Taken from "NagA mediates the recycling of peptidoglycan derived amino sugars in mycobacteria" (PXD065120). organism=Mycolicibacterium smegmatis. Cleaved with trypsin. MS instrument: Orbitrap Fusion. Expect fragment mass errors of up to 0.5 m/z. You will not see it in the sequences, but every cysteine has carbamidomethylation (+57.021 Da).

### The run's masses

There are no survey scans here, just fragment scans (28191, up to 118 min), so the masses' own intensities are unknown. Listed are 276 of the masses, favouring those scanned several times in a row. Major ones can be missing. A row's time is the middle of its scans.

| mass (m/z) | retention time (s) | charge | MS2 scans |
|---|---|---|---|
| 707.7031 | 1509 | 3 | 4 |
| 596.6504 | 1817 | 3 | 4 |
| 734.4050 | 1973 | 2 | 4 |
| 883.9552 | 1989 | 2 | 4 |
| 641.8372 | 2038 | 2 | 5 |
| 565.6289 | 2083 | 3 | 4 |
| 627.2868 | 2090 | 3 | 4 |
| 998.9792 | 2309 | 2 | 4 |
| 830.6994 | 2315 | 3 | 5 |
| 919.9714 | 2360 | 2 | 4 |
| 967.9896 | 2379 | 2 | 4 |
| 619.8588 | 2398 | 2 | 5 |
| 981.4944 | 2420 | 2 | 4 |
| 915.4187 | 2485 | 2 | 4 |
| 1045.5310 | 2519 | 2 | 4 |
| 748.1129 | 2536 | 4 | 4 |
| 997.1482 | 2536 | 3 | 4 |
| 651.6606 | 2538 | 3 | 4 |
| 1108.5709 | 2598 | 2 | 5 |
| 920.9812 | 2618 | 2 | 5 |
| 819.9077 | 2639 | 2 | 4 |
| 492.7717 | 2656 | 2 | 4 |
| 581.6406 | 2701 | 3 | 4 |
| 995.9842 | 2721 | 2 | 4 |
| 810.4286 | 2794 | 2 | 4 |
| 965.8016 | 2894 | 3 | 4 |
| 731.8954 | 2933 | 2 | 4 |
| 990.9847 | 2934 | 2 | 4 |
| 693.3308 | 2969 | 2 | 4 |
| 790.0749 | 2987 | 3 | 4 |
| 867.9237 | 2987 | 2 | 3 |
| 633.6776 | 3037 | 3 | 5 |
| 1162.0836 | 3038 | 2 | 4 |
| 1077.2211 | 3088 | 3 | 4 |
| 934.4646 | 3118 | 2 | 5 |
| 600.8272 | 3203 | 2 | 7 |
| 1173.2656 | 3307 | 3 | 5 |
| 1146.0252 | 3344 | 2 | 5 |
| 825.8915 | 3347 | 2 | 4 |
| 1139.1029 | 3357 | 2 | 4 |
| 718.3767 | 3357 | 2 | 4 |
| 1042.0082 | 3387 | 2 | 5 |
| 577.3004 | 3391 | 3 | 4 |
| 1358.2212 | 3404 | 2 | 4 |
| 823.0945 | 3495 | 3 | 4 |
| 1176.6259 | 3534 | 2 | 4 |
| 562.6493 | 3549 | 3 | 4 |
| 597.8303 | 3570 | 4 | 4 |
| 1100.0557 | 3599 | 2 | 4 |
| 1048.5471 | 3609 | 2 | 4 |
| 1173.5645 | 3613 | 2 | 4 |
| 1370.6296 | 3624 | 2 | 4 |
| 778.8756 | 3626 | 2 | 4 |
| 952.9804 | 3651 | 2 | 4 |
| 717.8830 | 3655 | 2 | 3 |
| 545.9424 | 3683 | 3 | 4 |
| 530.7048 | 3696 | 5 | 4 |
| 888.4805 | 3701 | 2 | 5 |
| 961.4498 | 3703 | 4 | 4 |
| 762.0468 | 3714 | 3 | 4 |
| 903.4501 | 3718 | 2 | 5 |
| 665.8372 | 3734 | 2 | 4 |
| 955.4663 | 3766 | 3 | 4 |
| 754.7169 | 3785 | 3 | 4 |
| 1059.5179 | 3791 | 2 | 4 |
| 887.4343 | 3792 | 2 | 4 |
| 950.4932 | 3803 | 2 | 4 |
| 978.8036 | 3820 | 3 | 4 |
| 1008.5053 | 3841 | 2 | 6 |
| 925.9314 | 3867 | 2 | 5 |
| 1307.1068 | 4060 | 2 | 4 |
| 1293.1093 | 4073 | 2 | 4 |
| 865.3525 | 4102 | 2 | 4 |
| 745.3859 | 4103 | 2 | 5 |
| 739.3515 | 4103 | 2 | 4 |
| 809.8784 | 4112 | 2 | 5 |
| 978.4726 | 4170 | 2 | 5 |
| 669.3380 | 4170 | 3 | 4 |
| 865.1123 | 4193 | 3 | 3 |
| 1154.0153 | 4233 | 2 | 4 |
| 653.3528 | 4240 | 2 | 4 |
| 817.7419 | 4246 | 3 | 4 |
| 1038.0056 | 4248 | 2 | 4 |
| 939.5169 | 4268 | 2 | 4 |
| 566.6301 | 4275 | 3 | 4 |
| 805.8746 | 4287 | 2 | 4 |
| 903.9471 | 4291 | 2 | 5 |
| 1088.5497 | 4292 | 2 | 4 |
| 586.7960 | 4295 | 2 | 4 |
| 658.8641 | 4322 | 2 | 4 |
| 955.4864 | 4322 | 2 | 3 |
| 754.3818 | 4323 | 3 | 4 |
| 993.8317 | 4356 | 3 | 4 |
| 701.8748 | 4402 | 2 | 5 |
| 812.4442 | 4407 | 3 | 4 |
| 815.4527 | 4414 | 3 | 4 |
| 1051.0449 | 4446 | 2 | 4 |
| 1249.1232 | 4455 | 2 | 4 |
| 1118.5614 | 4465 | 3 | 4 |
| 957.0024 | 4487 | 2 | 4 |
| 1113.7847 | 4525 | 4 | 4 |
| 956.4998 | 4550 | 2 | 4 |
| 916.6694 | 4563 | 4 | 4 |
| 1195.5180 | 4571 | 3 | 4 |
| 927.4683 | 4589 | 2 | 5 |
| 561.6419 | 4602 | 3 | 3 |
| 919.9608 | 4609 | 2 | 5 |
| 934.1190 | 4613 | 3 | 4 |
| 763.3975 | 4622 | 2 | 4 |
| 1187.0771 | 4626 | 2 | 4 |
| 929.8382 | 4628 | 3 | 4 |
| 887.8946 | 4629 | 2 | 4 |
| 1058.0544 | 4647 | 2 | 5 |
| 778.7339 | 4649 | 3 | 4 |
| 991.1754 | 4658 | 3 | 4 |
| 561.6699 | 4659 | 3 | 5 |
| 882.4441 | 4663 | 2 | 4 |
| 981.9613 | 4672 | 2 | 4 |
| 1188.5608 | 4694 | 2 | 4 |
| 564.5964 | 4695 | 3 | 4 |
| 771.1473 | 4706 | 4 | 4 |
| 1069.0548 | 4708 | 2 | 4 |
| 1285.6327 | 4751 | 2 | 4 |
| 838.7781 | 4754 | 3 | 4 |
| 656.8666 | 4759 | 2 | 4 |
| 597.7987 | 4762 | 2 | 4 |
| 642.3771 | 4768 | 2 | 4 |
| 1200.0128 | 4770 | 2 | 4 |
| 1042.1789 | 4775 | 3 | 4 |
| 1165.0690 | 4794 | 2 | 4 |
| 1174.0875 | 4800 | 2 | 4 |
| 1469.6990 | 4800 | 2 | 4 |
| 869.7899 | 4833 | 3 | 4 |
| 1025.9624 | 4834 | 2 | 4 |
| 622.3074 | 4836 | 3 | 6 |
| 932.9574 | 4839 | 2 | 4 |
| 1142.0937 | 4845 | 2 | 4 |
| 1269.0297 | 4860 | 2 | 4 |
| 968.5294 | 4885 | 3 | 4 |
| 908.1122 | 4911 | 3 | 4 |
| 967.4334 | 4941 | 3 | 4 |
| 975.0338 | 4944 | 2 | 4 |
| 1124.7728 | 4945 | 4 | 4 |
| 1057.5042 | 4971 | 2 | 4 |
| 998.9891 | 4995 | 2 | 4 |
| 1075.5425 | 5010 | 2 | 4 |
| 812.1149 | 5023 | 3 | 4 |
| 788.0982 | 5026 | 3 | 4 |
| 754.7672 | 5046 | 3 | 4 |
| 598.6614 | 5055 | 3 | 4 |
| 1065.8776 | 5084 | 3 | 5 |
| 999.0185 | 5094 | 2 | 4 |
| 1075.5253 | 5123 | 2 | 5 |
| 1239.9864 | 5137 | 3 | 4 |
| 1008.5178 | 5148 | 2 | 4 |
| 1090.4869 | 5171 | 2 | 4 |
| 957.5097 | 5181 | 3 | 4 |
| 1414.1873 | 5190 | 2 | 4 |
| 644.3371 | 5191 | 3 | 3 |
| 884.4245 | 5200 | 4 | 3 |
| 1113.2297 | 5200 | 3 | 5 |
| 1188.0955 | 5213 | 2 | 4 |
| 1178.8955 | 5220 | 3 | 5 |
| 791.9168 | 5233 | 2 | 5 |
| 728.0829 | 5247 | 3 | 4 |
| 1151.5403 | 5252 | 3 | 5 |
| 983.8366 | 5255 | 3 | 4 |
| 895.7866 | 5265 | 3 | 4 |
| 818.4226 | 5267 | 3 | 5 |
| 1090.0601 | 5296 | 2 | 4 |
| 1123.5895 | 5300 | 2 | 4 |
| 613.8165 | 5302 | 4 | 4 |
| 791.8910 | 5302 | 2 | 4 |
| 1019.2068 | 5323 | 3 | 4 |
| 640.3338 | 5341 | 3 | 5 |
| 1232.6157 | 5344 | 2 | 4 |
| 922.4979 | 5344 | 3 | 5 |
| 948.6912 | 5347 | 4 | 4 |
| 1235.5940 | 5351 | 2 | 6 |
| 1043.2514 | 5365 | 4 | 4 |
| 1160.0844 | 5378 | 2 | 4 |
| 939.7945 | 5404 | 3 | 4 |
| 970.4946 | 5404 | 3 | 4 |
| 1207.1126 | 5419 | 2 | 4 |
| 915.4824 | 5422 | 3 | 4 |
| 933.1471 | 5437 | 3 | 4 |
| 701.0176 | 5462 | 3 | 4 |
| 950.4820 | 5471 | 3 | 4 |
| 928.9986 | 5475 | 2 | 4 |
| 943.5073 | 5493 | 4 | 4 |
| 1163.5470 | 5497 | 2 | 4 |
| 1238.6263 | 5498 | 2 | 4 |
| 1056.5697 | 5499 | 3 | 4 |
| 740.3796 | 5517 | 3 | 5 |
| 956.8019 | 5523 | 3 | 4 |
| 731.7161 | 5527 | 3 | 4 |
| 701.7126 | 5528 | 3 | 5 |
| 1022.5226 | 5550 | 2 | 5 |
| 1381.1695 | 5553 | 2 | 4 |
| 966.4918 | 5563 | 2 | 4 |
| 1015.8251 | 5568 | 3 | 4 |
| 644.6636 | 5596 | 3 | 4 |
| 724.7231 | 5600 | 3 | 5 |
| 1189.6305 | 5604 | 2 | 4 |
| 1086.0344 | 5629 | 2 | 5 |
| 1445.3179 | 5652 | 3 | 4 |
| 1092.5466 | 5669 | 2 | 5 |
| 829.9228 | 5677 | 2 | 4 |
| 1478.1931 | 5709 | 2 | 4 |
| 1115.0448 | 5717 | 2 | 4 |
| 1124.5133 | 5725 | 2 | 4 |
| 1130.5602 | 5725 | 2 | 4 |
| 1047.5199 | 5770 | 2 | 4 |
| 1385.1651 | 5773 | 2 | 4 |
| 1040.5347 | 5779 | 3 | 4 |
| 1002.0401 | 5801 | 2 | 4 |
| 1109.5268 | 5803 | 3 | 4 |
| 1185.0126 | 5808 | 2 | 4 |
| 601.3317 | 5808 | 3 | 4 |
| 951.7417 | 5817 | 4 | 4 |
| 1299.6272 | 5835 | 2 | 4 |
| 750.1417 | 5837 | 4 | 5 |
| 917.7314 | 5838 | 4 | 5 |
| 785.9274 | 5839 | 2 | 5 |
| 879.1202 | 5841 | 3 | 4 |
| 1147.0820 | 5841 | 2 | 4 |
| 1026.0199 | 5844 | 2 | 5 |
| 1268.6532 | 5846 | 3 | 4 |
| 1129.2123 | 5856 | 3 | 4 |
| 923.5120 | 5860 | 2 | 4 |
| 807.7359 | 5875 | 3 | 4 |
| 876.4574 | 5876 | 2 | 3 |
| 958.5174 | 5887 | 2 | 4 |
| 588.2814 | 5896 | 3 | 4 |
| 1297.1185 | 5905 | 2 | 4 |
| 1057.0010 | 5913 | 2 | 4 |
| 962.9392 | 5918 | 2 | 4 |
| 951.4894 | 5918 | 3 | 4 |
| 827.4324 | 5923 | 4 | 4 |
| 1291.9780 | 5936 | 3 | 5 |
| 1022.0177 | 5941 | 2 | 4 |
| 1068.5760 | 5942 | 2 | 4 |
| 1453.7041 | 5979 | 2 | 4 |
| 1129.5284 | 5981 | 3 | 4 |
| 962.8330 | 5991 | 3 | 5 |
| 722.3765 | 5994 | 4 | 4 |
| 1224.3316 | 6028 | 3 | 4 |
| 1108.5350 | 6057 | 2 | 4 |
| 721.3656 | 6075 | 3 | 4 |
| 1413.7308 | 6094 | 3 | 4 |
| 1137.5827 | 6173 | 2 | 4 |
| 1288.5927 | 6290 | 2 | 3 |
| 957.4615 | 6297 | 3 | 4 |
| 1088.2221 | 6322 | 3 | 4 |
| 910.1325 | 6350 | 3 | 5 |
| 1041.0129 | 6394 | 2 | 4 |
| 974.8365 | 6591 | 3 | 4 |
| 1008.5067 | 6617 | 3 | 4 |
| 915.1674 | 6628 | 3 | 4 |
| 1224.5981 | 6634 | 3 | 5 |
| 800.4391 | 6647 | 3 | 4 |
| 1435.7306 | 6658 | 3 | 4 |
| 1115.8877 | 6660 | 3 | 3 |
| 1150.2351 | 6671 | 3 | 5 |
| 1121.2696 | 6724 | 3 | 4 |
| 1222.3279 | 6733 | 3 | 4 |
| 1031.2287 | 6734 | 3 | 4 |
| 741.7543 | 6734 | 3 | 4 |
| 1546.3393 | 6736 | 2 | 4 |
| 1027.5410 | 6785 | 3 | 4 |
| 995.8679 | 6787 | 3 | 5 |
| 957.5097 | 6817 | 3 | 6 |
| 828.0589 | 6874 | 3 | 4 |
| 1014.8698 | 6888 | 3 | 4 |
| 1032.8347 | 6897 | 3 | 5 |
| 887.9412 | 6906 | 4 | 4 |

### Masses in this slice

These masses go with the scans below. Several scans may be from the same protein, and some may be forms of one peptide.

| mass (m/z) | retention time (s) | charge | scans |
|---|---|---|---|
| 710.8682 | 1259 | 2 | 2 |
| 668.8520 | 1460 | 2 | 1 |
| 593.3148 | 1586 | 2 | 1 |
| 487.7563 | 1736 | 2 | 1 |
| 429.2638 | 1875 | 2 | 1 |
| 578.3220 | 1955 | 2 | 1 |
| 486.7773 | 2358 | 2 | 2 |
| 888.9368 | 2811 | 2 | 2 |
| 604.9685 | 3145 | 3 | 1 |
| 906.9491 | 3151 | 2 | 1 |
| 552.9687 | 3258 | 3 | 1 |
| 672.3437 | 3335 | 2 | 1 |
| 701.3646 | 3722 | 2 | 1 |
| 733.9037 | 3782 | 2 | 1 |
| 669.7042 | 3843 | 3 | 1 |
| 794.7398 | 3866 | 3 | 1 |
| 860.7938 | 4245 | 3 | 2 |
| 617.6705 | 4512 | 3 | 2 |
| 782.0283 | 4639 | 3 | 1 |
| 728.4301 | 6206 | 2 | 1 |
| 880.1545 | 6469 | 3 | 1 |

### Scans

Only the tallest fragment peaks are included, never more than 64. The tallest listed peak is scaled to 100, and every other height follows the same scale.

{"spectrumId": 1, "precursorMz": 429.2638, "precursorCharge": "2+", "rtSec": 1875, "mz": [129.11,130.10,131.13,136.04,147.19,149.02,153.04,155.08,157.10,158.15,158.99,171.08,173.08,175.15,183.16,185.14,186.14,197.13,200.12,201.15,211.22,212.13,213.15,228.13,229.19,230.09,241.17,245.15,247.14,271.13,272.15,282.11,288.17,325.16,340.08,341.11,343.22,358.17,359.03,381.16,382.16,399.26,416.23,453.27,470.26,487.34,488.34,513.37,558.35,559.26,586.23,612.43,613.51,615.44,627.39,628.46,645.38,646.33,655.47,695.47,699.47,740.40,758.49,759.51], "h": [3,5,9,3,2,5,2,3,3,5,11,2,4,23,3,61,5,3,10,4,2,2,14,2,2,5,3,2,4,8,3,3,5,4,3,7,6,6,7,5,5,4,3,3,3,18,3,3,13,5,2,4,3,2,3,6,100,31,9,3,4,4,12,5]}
Candidate: VLSAAQLR
How sure: 99%
Protein: Histidinol dehydrogenase (hisD, A0QX81)
Peaks accounted for: 175.15 y1, 288.17 y2, 416.23 y3, 487.34 y4, 558.35 y5, 645.38 y6, 758.49 y7, 213.15 b2, 157.10 y1-H2O, 158.15 y1-NH3, 399.26 y3-NH3, 470.26 y4-NH3, 627.39 y6-H2O, 282.11 b3-H2O, 185.14 a2, 655.47 a7, 488.34 y4 isotope, 559.26 y5 isotope, 646.33 y6 isotope, 759.51 y7 isotope

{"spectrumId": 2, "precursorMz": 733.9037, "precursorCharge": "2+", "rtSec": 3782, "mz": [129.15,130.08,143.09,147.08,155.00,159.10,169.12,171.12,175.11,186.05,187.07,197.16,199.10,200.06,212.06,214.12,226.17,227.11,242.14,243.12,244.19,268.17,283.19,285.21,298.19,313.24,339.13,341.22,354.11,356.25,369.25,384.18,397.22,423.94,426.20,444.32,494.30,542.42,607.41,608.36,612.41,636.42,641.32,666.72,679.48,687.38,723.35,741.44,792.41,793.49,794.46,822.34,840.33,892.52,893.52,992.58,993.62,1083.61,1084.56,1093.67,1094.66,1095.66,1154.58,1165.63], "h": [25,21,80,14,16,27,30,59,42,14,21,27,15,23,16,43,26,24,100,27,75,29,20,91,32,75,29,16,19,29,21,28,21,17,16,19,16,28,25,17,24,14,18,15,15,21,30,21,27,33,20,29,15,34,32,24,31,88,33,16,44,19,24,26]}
Candidate: AVAAAPEAVGWTVPK
How sure: 99%
Protein: 1D-myo-inositol 2-acetamido-2-deoxy-alpha-D-glucopyranoside deacetylase (mshB, A0R2I7)
Peaks accounted for: 147.08 y1, 244.19 y2, 444.32 y4, 687.38 y6, 1083.61 y10, 542.42 y10^2, 1154.58 y11, 171.12 b2, 242.14 b3, 313.24 b4, 384.18 b5, 129.15 y1-H2O, 226.17 y2-H2O, 143.09 a2, 214.12 a3, 285.21 a4, 356.25 a5, 159.10 imm(W), 1084.56 y10 isotope

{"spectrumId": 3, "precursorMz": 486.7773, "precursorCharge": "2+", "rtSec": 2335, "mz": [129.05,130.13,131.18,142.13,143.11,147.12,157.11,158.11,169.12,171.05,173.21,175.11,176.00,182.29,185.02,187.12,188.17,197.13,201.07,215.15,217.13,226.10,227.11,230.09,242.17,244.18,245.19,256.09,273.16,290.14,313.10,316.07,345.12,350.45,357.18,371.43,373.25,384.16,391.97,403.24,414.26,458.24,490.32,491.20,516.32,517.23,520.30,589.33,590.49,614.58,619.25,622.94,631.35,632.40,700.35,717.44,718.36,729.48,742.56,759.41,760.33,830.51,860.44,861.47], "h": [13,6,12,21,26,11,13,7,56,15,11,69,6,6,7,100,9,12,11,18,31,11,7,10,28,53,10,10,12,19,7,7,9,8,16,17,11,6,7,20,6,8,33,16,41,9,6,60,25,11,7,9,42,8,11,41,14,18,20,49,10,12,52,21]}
Candidate: AALQVSIDR
How sure: 99%
Protein: Histidinol dehydrogenase (hisD, A0QX81)
Peaks accounted for: 175.11 y1, 290.14 y2, 403.24 y3, 490.32 y4, 589.33 y5, 717.44 y6, 830.51 y7, 143.11 b2, 256.09 b3, 384.16 b4, 157.11 y1-H2O, 273.16 y2-NH3, 700.35 y6-NH3, 590.49 y5 isotope, 718.36 y6 isotope

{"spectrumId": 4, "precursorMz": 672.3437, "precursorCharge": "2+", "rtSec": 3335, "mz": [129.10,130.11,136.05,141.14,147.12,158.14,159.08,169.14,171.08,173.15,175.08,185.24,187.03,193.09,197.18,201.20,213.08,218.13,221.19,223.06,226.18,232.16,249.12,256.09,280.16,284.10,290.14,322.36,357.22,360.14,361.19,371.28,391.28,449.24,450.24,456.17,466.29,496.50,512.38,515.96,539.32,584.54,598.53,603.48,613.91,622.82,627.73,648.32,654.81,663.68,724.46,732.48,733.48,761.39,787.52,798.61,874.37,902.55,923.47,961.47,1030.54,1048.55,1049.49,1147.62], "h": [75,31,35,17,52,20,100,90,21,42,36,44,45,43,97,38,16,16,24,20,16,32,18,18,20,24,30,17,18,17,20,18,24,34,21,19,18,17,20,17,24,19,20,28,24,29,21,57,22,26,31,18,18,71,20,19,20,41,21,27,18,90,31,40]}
Candidate: VPVSSLLGDDEGR
How sure: 99%
Protein: Acyl-CoA dehydrogenase FadE3 (fadE3, I7FI16)
Peaks accounted for: 175.08 y1, 232.16 y2, 361.19 y3, 648.32 y6, 761.39 y7, 874.37 y8, 961.47 y9, 1048.55 y10, 1147.62 y11, 622.82 y12^2, 197.18 b2, 158.14 y1-NH3, 1030.54 y10-H2O, 169.14 a2, 663.68 parent-H2O^2, 1049.49 y10 isotope

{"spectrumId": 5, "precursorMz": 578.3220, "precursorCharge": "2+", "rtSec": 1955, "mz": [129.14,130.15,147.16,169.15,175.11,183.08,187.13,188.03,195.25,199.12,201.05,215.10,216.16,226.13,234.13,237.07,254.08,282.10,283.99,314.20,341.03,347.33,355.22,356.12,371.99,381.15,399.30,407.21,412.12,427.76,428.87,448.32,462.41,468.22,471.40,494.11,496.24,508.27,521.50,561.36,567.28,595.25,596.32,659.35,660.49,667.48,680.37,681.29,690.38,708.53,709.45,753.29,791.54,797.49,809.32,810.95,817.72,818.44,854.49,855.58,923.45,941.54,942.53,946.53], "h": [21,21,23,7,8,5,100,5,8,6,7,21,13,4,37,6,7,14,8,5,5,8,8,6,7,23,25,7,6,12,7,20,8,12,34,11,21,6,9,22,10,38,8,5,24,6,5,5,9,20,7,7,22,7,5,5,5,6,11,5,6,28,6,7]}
Candidate: DVSGHVITLSK
How sure: 99%
Protein: Histidinol dehydrogenase (hisD, A0QX81)
Peaks accounted for: 147.16 y1, 234.13 y2, 347.33 y3, 448.32 y4, 561.36 y5, 660.49 y6, 797.49 y7, 399.30 y7^2, 854.49 y8, 427.76 y8^2, 941.54 y9, 471.40 y9^2, 215.10 b2, 496.24 b5, 595.25 b6, 809.32 b8, 129.14 y1-H2O, 130.15 y1-NH3, 923.45 y9-H2O, 690.38 b7-H2O, 187.13 a2, 468.22 a5, 567.28 a6, 680.37 a7, 596.32 b6 isotope, 855.58 y8 isotope, 942.53 y9 isotope

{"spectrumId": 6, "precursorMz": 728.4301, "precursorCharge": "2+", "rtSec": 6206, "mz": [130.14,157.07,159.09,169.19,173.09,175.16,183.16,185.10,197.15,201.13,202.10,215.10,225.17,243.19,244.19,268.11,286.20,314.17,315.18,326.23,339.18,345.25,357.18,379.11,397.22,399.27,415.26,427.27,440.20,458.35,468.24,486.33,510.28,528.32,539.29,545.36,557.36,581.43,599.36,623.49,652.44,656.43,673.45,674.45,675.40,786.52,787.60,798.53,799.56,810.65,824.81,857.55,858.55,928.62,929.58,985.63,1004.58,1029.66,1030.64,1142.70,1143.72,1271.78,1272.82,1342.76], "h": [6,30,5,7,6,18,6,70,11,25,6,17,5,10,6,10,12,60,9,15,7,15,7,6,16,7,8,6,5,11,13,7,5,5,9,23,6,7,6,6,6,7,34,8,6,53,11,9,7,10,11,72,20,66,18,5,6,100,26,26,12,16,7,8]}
Candidate: IAELTAALQSLGLR
How sure: 99%
Protein: 1D-myo-inositol 2-acetamido-2-deoxy-alpha-D-glucopyranoside deacetylase (mshB, A0R2I7)
Peaks accounted for: 175.16 y1, 345.25 y3, 458.35 y4, 545.36 y5, 673.45 y6, 786.52 y7, 857.55 y8, 928.62 y9, 1029.66 y10, 1142.70 y11, 1271.78 y12, 1342.76 y13, 185.10 b2, 314.17 b3, 427.27 b4, 599.36 b6, 656.43 y6-NH3, 510.28 b5-H2O, 581.43 b6-H2O, 652.44 b7-H2O, 157.07 a2, 286.20 a3, 399.27 a4, 674.45 y6 isotope, 787.60 y7 isotope, 858.55 y8 isotope, 929.58 y9 isotope, 1030.64 y10 isotope, 1143.72 y11 isotope, 1272.82 y12 isotope

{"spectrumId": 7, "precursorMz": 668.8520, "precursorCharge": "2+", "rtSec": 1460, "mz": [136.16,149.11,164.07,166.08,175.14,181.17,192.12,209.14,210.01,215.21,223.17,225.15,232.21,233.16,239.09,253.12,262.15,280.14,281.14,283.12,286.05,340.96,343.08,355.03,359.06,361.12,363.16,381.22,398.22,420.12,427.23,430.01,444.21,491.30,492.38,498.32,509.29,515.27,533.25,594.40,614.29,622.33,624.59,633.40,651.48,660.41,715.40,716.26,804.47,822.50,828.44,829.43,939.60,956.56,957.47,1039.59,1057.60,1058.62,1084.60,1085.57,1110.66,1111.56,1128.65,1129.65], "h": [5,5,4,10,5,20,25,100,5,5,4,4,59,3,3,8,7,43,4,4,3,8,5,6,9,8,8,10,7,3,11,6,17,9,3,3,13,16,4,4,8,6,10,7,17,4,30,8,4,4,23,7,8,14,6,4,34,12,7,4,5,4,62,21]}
Candidate: AHATQITVAPDGR
How sure: 99%
Protein: 1D-myo-inositol 2-acetamido-2-deoxy-alpha-D-glucopyranoside deacetylase (mshB, A0R2I7)
Peaks accounted for: 175.14 y1, 232.21 y2, 444.21 y4, 515.27 y5, 614.29 y6, 715.40 y7, 828.44 y8, 956.56 y9, 1057.60 y10, 1128.65 y11, 633.40 y12^2, 209.14 b2, 280.14 b3, 381.22 b4, 509.29 b5, 622.33 b6, 822.50 b8, 215.21 y2-NH3, 427.23 y4-NH3, 498.32 y5-NH3, 939.60 y9-NH3, 1039.59 y10-H2O, 1110.66 y11-H2O, 624.59 y12-H2O^2, 192.12 b2-NH3, 262.15 b3-H2O, 363.16 b4-H2O, 491.30 b5-H2O, 804.47 b8-H2O, 181.17 a2, 594.40 a6, 716.26 y7 isotope, 829.43 y8 isotope, 957.47 y9 isotope, 1058.62 y10 isotope, 1129.65 y11 isotope

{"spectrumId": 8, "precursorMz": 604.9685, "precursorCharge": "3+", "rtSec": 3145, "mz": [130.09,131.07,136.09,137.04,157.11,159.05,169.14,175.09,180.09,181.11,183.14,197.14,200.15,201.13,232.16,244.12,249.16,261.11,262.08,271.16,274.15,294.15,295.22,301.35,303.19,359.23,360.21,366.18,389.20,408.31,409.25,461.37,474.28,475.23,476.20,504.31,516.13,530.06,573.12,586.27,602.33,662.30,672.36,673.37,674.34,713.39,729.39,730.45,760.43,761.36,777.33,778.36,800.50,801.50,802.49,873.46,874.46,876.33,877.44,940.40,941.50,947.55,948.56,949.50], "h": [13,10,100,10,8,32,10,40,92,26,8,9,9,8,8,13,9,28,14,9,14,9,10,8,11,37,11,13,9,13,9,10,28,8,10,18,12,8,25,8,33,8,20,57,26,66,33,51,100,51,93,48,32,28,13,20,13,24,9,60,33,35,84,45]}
Candidate: RM[+15.9949]SLTGDYLSAQDALR
How sure: 99%
Protein: Enoyl-CoA hydratase, EchA16_2 (echA16, I7G714)
Peaks accounted for: 175.09 y1, 359.23 y3, 180.09 y3^2, 474.28 y4, 602.33 y5, 673.37 y6, 760.43 y7, 873.46 y8, 504.31 b4, 303.19 b5^2, 662.30 b6, 777.33 b7, 389.20 b7^2, 940.40 b8, 157.11 y1-H2O, 271.16 y2-NH3, 136.09 imm(Y), 360.21 y3 isotope, 475.23 y4 isotope, 674.34 y6 isotope, 761.36 y7 isotope, 778.36 b7 isotope, 874.46 y8 isotope, 941.50 b8 isotope

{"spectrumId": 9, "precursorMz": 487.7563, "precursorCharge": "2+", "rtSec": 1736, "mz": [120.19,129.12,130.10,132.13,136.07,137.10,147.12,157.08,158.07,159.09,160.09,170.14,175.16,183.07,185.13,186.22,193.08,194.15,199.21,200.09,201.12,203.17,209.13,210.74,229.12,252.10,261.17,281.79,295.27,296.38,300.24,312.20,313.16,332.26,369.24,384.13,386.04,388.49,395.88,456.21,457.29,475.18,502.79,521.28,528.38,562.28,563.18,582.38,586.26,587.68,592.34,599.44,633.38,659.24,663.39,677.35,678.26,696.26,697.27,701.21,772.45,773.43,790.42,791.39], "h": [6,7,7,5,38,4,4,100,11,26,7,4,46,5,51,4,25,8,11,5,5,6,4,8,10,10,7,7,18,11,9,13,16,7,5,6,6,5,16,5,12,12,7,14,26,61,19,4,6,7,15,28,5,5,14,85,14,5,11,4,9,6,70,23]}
Candidate: ALLDSYHR
How sure: 99%
Protein: Enoyl-CoA hydratase, EchA16_2 (echA16, I7G714)
Peaks accounted for: 175.16 y1, 312.20 y2, 475.18 y3, 562.28 y4, 281.79 y4^2, 677.35 y5, 790.42 y6, 395.88 y6^2, 185.13 b2, 663.39 b6, 295.27 y2-NH3, 457.29 y3-H2O, 659.24 y5-H2O, 157.08 a2 or y1-H2O, 772.45 a7 or y6-H2O, 136.07 imm(Y), 563.18 y4 isotope, 678.26 y5 isotope, 791.39 y6 isotope

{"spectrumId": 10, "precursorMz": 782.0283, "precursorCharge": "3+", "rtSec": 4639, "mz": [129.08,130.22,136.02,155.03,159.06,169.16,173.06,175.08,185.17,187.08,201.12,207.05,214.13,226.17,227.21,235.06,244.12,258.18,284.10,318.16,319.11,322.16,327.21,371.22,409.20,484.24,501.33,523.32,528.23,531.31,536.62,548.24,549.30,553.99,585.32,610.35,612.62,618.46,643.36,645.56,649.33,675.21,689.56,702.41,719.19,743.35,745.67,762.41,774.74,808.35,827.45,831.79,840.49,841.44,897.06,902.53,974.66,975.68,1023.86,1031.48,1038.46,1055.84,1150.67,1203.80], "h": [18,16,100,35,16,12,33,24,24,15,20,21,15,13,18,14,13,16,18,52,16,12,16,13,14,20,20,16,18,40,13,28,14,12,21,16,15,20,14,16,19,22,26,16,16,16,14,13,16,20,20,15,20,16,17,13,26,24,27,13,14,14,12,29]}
Candidate: YAPGYLNEFGGHFEITPEM[+15.9949]R
How sure: 99%
Protein: Metallophosphoesterase (MSMEI_2584, I7G0F5)
Peaks accounted for: 175.08 y1, 322.16 y2, 226.17 y3^2, 548.24 y4, 649.33 y5, 762.41 y6, 1038.46 y8, 840.49 y14^2, 897.06 y15^2, 1055.84 y18^2, 235.06 b2, 585.32 b11^2, 531.31 y4-NH3, 371.22 b4-H2O, 207.05 a2, 136.02 imm(Y)

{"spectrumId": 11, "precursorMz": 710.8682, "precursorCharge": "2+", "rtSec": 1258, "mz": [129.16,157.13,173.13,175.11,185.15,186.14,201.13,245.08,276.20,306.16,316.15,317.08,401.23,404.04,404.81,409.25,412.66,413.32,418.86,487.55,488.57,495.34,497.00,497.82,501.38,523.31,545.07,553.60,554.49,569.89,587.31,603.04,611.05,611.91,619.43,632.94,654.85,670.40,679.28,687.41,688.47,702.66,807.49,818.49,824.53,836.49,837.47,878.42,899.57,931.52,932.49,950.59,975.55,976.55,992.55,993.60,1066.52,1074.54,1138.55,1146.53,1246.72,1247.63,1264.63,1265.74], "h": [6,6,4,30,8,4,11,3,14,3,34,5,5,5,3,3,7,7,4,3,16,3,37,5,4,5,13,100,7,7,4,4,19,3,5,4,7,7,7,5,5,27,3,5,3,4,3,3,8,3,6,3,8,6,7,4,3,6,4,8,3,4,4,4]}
Candidate: AEDLPAHGEAVRR
How sure: 99%
Protein: Histidinol dehydrogenase (hisD, A0QX81)
Peaks accounted for: 175.11 y1, 501.38 y4, 687.41 y6, 824.53 y7, 992.55 y9, 497.00 y9^2, 553.60 y10^2, 611.05 y11^2, 201.13 b2, 316.15 b3, 1246.72 b12, 157.13 y1-H2O, 670.40 y6-NH3, 807.49 y7-NH3, 878.42 y8-NH3, 975.55 y9-NH3, 173.13 a2, 401.23 a4, 976.55 y9-NH3 isotope, 993.60 y9 isotope

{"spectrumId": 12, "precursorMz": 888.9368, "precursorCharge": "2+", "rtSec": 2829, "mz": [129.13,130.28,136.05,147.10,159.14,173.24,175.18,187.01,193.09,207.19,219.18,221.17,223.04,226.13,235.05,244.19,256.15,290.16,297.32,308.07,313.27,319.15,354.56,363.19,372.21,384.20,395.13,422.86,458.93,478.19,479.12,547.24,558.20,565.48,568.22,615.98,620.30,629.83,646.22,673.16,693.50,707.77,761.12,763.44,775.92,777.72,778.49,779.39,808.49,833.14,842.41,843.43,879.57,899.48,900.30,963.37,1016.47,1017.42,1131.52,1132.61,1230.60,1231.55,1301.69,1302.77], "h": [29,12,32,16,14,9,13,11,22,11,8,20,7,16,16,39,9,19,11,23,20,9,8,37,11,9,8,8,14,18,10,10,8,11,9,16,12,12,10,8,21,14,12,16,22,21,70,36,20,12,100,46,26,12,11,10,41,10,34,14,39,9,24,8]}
Candidate: YAQLAVDHADQLGGYR
How sure: 99%
Protein: 1D-myo-inositol 2-acetamido-2-deoxy-alpha-D-glucopyranoside deacetylase (mshB, A0R2I7)
Peaks accounted for: 175.18 y1, 395.13 y3, 565.48 y5, 693.50 y6, 808.49 y7, 879.57 y8, 1016.47 y9, 1131.52 y10, 1230.60 y11, 615.98 y11^2, 1301.69 y12, 235.05 b2, 363.19 b3, 547.24 b5, 207.19 a2, 1017.42 y9 isotope, 1132.61 y10 isotope, 1231.55 y11 isotope, 1302.77 y12 isotope

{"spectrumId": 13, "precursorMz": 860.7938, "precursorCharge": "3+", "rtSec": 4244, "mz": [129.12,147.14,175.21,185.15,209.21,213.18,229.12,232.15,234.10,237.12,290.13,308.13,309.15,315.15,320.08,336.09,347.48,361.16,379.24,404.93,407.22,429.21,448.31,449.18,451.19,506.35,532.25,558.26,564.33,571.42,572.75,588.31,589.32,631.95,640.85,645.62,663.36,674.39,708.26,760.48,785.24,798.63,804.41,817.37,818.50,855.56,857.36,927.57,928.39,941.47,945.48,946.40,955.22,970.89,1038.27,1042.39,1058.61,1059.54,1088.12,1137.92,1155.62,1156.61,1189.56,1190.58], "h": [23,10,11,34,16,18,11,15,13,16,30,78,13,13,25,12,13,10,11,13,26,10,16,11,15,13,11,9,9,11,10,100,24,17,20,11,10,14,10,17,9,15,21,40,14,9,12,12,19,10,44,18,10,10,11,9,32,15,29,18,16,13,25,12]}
Relative to scan 5, the neutral mass is about 1424.73 Da heavier. The peaks in common include that scan's y1, y2, y4 and y9.
Candidate: GIHVVEYDEAALKDVSGHVITLSK
How sure: 90%
Protein: Histidinol dehydrogenase (hisD, A0QX81)
Peaks accounted for: 147.14 y1, 234.10 y2, 448.31 y4, 941.47 y9, 1155.62 y11, 1038.27 y19^2, 804.41 y22^3, 308.13 b3, 407.22 b4, 506.35 b5, 1042.39 b9, 129.12 y1-H2O, 290.13 b3-H2O, 379.24 a4, 1156.61 y11 isotope

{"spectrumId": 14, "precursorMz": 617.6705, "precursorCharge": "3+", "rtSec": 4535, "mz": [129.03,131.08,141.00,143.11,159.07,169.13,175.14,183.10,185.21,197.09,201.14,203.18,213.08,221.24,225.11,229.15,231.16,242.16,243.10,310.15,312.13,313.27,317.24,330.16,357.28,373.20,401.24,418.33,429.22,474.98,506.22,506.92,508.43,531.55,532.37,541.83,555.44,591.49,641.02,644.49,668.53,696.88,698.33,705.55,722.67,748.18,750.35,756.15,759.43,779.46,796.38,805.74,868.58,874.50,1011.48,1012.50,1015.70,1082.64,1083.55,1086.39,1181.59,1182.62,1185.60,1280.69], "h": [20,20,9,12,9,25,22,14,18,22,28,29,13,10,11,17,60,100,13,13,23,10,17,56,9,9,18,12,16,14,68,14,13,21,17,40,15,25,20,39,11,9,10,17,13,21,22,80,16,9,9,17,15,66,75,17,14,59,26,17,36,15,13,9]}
Candidate: AGLVTEVVAHDDLLTAAR
How sure: 99%
Protein: Enoyl-CoA hydratase, EchA16_2 (echA16, I7G714)
Peaks accounted for: 175.14 y1, 317.24 y3, 418.33 y4, 644.49 y6, 759.43 y7, 874.50 y8, 1011.48 y9, 506.22 y9^2, 1082.64 y10, 541.83 y10^2, 1181.59 y11, 591.49 y11^2, 1280.69 y12, 641.02 y12^2, 705.55 y13^2, 756.15 y14^2, 805.74 y15^2, 129.03 b2, 242.16 b3, 229.15 y2-NH3, 401.24 y4-NH3, 1012.50 y9 isotope, 1083.55 y10 isotope, 1182.62 y11 isotope

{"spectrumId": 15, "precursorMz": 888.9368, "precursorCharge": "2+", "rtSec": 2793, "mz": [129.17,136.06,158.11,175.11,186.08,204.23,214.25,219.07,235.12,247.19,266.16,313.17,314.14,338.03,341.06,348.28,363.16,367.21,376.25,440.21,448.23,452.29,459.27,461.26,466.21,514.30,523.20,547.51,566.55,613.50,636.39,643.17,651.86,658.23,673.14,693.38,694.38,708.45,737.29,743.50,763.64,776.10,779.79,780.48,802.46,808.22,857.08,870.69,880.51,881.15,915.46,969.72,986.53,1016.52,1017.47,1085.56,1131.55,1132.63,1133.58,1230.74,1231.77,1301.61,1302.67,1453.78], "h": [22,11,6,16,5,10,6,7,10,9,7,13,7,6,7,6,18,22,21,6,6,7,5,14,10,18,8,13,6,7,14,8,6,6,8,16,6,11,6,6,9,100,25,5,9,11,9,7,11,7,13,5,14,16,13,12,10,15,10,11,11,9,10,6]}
The same precursor as scan 12. Recurring here: scan 12's b2, b3, y1, y6, y9, y10, y11 and y12.
Candidate: YAQLAVDHADQLGGYR
How sure: 99%
Protein: 1D-myo-inositol 2-acetamido-2-deoxy-alpha-D-glucopyranoside deacetylase (mshB, A0R2I7)
Peaks accounted for: 175.11 y1, 452.29 y4, 693.38 y6, 440.21 y8^2, 1016.52 y9, 1131.55 y10, 566.55 y10^2, 1230.74 y11, 1301.61 y12, 235.12 b2, 363.16 b3, 158.11 y1-NH3, 459.27 b4-NH3, 743.50 b7-H2O, 448.23 a4, 694.38 y6 isotope, 1017.47 y9 isotope, 1231.77 y11 isotope

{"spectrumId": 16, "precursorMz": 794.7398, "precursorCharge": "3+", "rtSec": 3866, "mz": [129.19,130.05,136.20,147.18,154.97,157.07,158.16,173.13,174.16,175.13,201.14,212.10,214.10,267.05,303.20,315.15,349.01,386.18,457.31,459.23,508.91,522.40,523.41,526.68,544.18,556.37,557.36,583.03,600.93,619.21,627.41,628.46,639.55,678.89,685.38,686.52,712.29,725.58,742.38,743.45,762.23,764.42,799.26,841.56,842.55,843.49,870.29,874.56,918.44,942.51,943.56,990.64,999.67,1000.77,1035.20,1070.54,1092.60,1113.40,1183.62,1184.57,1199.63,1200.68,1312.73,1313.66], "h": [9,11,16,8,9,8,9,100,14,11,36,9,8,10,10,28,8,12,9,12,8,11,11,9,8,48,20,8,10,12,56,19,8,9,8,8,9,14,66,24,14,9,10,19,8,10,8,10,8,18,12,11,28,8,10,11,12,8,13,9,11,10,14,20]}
Candidate: TVNAYAAEHLEIQTVDAPGVAGR
How sure: 99%
Protein: Histidinol dehydrogenase (hisD, A0QX81)
Peaks accounted for: 175.13 y1, 303.20 y3, 459.23 y5, 556.37 y6, 627.41 y7, 742.38 y8, 841.56 y9, 942.51 y10, 1183.62 y12, 201.14 b2, 315.15 b3, 386.18 b4, 1199.63 b11, 157.07 y1-H2O, 214.10 y2-H2O, 173.13 a2, 158.16 y1-NH3 or b3^2, 1070.54 y11 or b10, 1312.73 y13 or b12, 136.20 imm(Y), 557.36 y6 isotope, 628.46 y7 isotope, 743.45 y8 isotope, 842.55 y9 isotope, 943.56 y10 isotope, 1184.57 y12 isotope, 1200.68 b11 isotope

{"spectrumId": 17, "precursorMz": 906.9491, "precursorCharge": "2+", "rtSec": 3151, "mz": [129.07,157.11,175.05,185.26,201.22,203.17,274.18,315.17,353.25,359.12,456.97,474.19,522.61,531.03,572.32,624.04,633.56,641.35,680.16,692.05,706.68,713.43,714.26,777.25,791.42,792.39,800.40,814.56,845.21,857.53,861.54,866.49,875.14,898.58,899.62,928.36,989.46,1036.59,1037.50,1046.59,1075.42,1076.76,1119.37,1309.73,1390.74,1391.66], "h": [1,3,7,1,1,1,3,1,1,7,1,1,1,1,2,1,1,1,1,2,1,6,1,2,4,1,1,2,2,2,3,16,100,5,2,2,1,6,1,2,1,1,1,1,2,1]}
Candidate: RM[+15.9949]SLTGDYLSAQDALR
How sure: 90%
Protein: Enoyl-CoA hydratase, EchA16_2 (echA16, I7G714)
Peaks accounted for: 175.05 y1, 359.12 y3, 157.11 y1-H2O

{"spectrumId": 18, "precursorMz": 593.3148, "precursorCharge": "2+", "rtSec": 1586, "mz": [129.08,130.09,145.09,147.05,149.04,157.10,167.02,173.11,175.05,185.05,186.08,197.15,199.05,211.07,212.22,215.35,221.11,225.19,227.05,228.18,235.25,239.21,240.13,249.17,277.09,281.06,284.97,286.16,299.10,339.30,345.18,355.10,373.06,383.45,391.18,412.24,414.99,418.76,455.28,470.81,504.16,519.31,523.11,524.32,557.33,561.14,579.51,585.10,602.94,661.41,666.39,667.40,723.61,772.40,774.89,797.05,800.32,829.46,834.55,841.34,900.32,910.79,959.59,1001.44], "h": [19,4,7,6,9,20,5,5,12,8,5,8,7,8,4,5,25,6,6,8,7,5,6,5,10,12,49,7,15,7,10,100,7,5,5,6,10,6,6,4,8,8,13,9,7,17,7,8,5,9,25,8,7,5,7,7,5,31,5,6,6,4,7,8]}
Candidate: AITAGGGTPGEVR
How sure: 99%
Protein: Glyoxalase family protein (MSMEG_1417, A0QSB2)
Peaks accounted for: 175.05 y1, 557.33 y5, 772.40 y8, 829.46 y9, 900.32 y10, 1001.44 y11, 185.05 b2, 167.02 b2-H2O, 339.30 b4-H2O, 157.10 a2 or y1-H2O

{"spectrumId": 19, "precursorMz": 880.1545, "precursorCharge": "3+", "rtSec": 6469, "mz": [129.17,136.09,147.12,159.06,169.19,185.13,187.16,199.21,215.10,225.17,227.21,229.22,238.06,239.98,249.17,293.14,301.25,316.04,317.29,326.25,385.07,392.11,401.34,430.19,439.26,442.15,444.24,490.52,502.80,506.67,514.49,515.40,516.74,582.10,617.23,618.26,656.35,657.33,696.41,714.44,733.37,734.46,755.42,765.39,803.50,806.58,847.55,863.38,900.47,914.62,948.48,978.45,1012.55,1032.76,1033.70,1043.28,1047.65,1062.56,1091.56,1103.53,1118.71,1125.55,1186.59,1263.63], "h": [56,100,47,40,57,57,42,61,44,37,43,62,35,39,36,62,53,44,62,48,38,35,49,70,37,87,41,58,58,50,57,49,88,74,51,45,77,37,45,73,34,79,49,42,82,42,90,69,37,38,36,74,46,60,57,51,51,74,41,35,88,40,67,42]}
Candidate: IGHAELLLAGGVLYLADEFPEIGLK
How sure: 90%
Protein: Glyoxalase family protein (MSMEG_1417, A0QSB2)
Peaks accounted for: 147.12 y1, 317.29 y3, 430.19 y4, 656.35 y6, 803.50 y7, 1047.65 y9, 1118.71 y10, 1263.63 y24^2, 734.46 b7, 847.55 b8, 1032.76 b11, 129.17 y1-H2O, 136.09 imm(Y), 657.33 y6 isotope

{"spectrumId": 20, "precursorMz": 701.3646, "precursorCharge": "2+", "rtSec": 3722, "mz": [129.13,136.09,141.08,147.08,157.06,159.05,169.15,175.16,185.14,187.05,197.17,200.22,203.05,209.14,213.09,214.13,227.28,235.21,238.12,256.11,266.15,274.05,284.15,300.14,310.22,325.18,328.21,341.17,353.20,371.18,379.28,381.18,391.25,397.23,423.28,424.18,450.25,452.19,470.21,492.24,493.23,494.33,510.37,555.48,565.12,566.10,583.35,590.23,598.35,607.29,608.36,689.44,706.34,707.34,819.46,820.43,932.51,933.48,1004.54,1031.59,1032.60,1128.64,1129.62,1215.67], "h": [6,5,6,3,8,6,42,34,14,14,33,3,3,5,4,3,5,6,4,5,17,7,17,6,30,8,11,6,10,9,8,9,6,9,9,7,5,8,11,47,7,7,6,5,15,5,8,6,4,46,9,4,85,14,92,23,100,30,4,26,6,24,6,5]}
Candidate: ADSPVLLVDTTDR
How sure: 99%
Protein: Enoyl-CoA hydratase, EchA16_2 (echA16, I7G714)
Peaks accounted for: 175.16 y1, 391.25 y3, 492.24 y4, 607.29 y5, 706.34 y6, 819.46 y7, 932.51 y8, 1031.59 y9, 1128.64 y10, 565.12 y10^2, 1215.67 y11, 187.05 b2, 274.05 b3, 371.18 b4, 470.21 b5, 583.35 b6, 157.06 y1-H2O, 590.23 y5-NH3, 169.15 b2-H2O, 256.11 b3-H2O, 353.20 b4-H2O, 452.19 b5-H2O, 159.05 a2, 493.23 y4 isotope, 707.34 y6 isotope, 820.43 y7 isotope, 933.48 y8 isotope, 1032.60 y9 isotope, 1129.62 y10 isotope

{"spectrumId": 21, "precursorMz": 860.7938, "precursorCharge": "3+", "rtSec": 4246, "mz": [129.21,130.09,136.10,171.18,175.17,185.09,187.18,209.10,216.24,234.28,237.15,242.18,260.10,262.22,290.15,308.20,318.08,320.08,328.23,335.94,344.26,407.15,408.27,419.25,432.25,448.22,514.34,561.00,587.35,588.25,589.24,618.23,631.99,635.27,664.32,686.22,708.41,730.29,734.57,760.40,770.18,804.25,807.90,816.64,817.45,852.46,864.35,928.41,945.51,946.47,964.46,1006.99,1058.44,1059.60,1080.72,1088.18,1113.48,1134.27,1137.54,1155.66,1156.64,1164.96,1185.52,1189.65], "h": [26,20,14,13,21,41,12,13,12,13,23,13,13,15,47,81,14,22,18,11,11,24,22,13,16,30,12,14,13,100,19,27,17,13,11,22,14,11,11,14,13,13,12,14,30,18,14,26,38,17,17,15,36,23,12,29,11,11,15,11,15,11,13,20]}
Same precursor as scan 13 and at about the same time. Recurring here: scan 13's b3, b4, y2, y4, y11 and y22^3.
Candidate: GIHVVEYDEAALKDVSGHVITLSK
How sure: 90%
Protein: Histidinol dehydrogenase (hisD, A0QX81)
Peaks accounted for: 234.28 y2, 448.22 y4, 1155.66 y11, 734.57 y14^2, 770.18 y15^2, 804.25 y22^3, 171.18 b2, 308.20 b3, 407.15 b4, 635.27 b6, 318.08 b6^2, 1113.48 b10, 864.35 b16^2, 290.15 b3-H2O, 1058.44 b20-H2O^2 or b20-NH3^2, 1137.54 y11-H2O or y21^2, 136.10 imm(Y)

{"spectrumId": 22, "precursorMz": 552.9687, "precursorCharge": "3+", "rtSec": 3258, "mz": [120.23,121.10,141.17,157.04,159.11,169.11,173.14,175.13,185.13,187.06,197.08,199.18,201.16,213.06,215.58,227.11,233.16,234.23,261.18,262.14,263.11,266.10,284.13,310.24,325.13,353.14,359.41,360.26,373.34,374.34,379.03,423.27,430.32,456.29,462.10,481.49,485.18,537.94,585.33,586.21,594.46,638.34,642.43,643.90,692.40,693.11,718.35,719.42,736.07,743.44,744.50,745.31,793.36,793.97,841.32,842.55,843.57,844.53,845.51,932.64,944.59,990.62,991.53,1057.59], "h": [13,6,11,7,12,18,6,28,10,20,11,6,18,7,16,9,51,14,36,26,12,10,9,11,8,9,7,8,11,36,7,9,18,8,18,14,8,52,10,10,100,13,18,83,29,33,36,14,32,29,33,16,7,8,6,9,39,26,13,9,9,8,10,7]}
Candidate: ADSPVLLVDTTDRVR
How sure: 99%
Protein: Enoyl-CoA hydratase, EchA16_2 (echA16, I7G714)
Peaks accounted for: 175.13 y1, 430.32 y3, 374.34 y6^2, 481.49 y8^2, 537.94 y9^2, 594.46 y10^2, 643.90 y11^2, 462.10 y12^3, 736.07 y13^2, 793.36 y14^2, 187.06 b2, 157.04 y1-H2O, 1057.59 y9-NH3, 169.11 b2-H2O, 159.11 a2, 353.14 b4-H2O or y9-H2O^3, 692.40 b13^2 or y12^2

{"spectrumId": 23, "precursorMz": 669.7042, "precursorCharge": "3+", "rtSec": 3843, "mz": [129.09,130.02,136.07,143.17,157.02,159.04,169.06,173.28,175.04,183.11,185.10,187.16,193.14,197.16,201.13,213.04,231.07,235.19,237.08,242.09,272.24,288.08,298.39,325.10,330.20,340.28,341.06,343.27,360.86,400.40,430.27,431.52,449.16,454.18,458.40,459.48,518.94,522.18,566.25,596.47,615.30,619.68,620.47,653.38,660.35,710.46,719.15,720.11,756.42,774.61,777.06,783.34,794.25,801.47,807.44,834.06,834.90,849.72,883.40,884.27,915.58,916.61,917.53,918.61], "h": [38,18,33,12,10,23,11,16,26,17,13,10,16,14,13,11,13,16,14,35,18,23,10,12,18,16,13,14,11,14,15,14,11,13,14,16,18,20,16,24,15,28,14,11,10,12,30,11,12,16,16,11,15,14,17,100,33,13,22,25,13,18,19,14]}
Compared with scan 14, this peptide measures about 156.10 Da heavier. Shared peaks include scan 14's b2, b3 and y1. Moved by the same mass, divided by the ion's charge: scan 14's y7 to 915.58 (y8 here), y12^2 to 719.15 (y13^2 here), y14^2 to 834.06 (y15^2 here), y15^2 to 883.40 (y16^2 here).
Candidate: AGLVTEVVAHDDLLTAARR
How sure: 99%
Protein: Enoyl-CoA hydratase, EchA16_2 (echA16, I7G714)
Peaks accounted for: 175.04 y1, 915.58 y8, 458.40 y8^2, 719.15 y13^2, 834.06 y15^2, 883.40 y16^2, 129.09 b2, 242.09 b3, 783.34 y14^2 or y7-NH3

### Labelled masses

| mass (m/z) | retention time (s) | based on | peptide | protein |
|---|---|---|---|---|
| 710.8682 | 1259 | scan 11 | AEDLPAHGEAVRR | hisD |
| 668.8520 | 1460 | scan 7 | AHATQITVAPDGR | mshB |
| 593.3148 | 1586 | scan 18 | AITAGGGTPGEVR | Glyoxalase family protein (A0QSB2) |
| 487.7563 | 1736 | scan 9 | ALLDSYHR | echA16 |
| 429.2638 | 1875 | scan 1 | VLSAAQLR | hisD |
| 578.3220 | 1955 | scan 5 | DVSGHVITLSK | hisD |
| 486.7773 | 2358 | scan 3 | AALQVSIDR | hisD |
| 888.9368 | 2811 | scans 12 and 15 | YAQLAVDHADQLGGYR | mshB |
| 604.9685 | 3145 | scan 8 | RM[+15.9949]SLTGDYLSAQDALR | echA16 |
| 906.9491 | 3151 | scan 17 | RM[+15.9949]SLTGDYLSAQDALR | echA16 |
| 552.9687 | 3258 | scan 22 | ADSPVLLVDTTDRVR | echA16 |
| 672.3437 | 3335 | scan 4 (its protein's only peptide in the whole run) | VPVSSLLGDDEGR | fadE3 (rests on one peptide) |
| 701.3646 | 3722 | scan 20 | ADSPVLLVDTTDR | echA16 |
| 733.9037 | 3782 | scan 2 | AVAAAPEAVGWTVPK | mshB |
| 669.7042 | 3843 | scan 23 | AGLVTEVVAHDDLLTAARR | echA16 |
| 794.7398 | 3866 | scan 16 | TVNAYAAEHLEIQTVDAPGVAGR | hisD |
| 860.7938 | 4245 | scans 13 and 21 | GIHVVEYDEAALKDVSGHVITLSK | hisD |
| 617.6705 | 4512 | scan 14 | AGLVTEVVAHDDLLTAAR | echA16 |
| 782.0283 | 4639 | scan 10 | YAPGYLNEFGGHFEITPEM[+15.9949]R | Metallophosphoesterase (I7G0F5) |
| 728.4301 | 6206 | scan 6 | IAELTAALQSLGLR | mshB |
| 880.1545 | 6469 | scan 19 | IGHAELLLAGGVLYLADEFPEIGLK | Glyoxalase family protein (A0QSB2) |

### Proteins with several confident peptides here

- Scans 1, 3, 5, 11, 13, 16 and 21: 6 peptides of Histidinol dehydrogenase (hisD, A0QX81). These scans cover residues 18-25, 92-100, 335-357 and 405-441 of its 445 residues.
- Scans 2, 6, 7, 12 and 15: 4 peptides of 1D-myo-inositol 2-acetamido-2-deoxy-alpha-D-glucopyranoside deacetylase (mshB, A0R2I7). These scans cover residues 55-84, 159-173 and 234-246 of its 290 residues.
- Scans 8, 9, 14, 17, 20, 22 and 23: 6 peptides of Enoyl-CoA hydratase, EchA16_2 (echA16, I7G714). These scans cover residues 5-19, 154-188 and 203-210 of its 255 residues.
- Scans 18 and 19: 2 peptides of Glyoxalase family protein (MSMEG_1417, A0QSB2). These scans cover residues 106-130 and 270-282 of its 427 residues.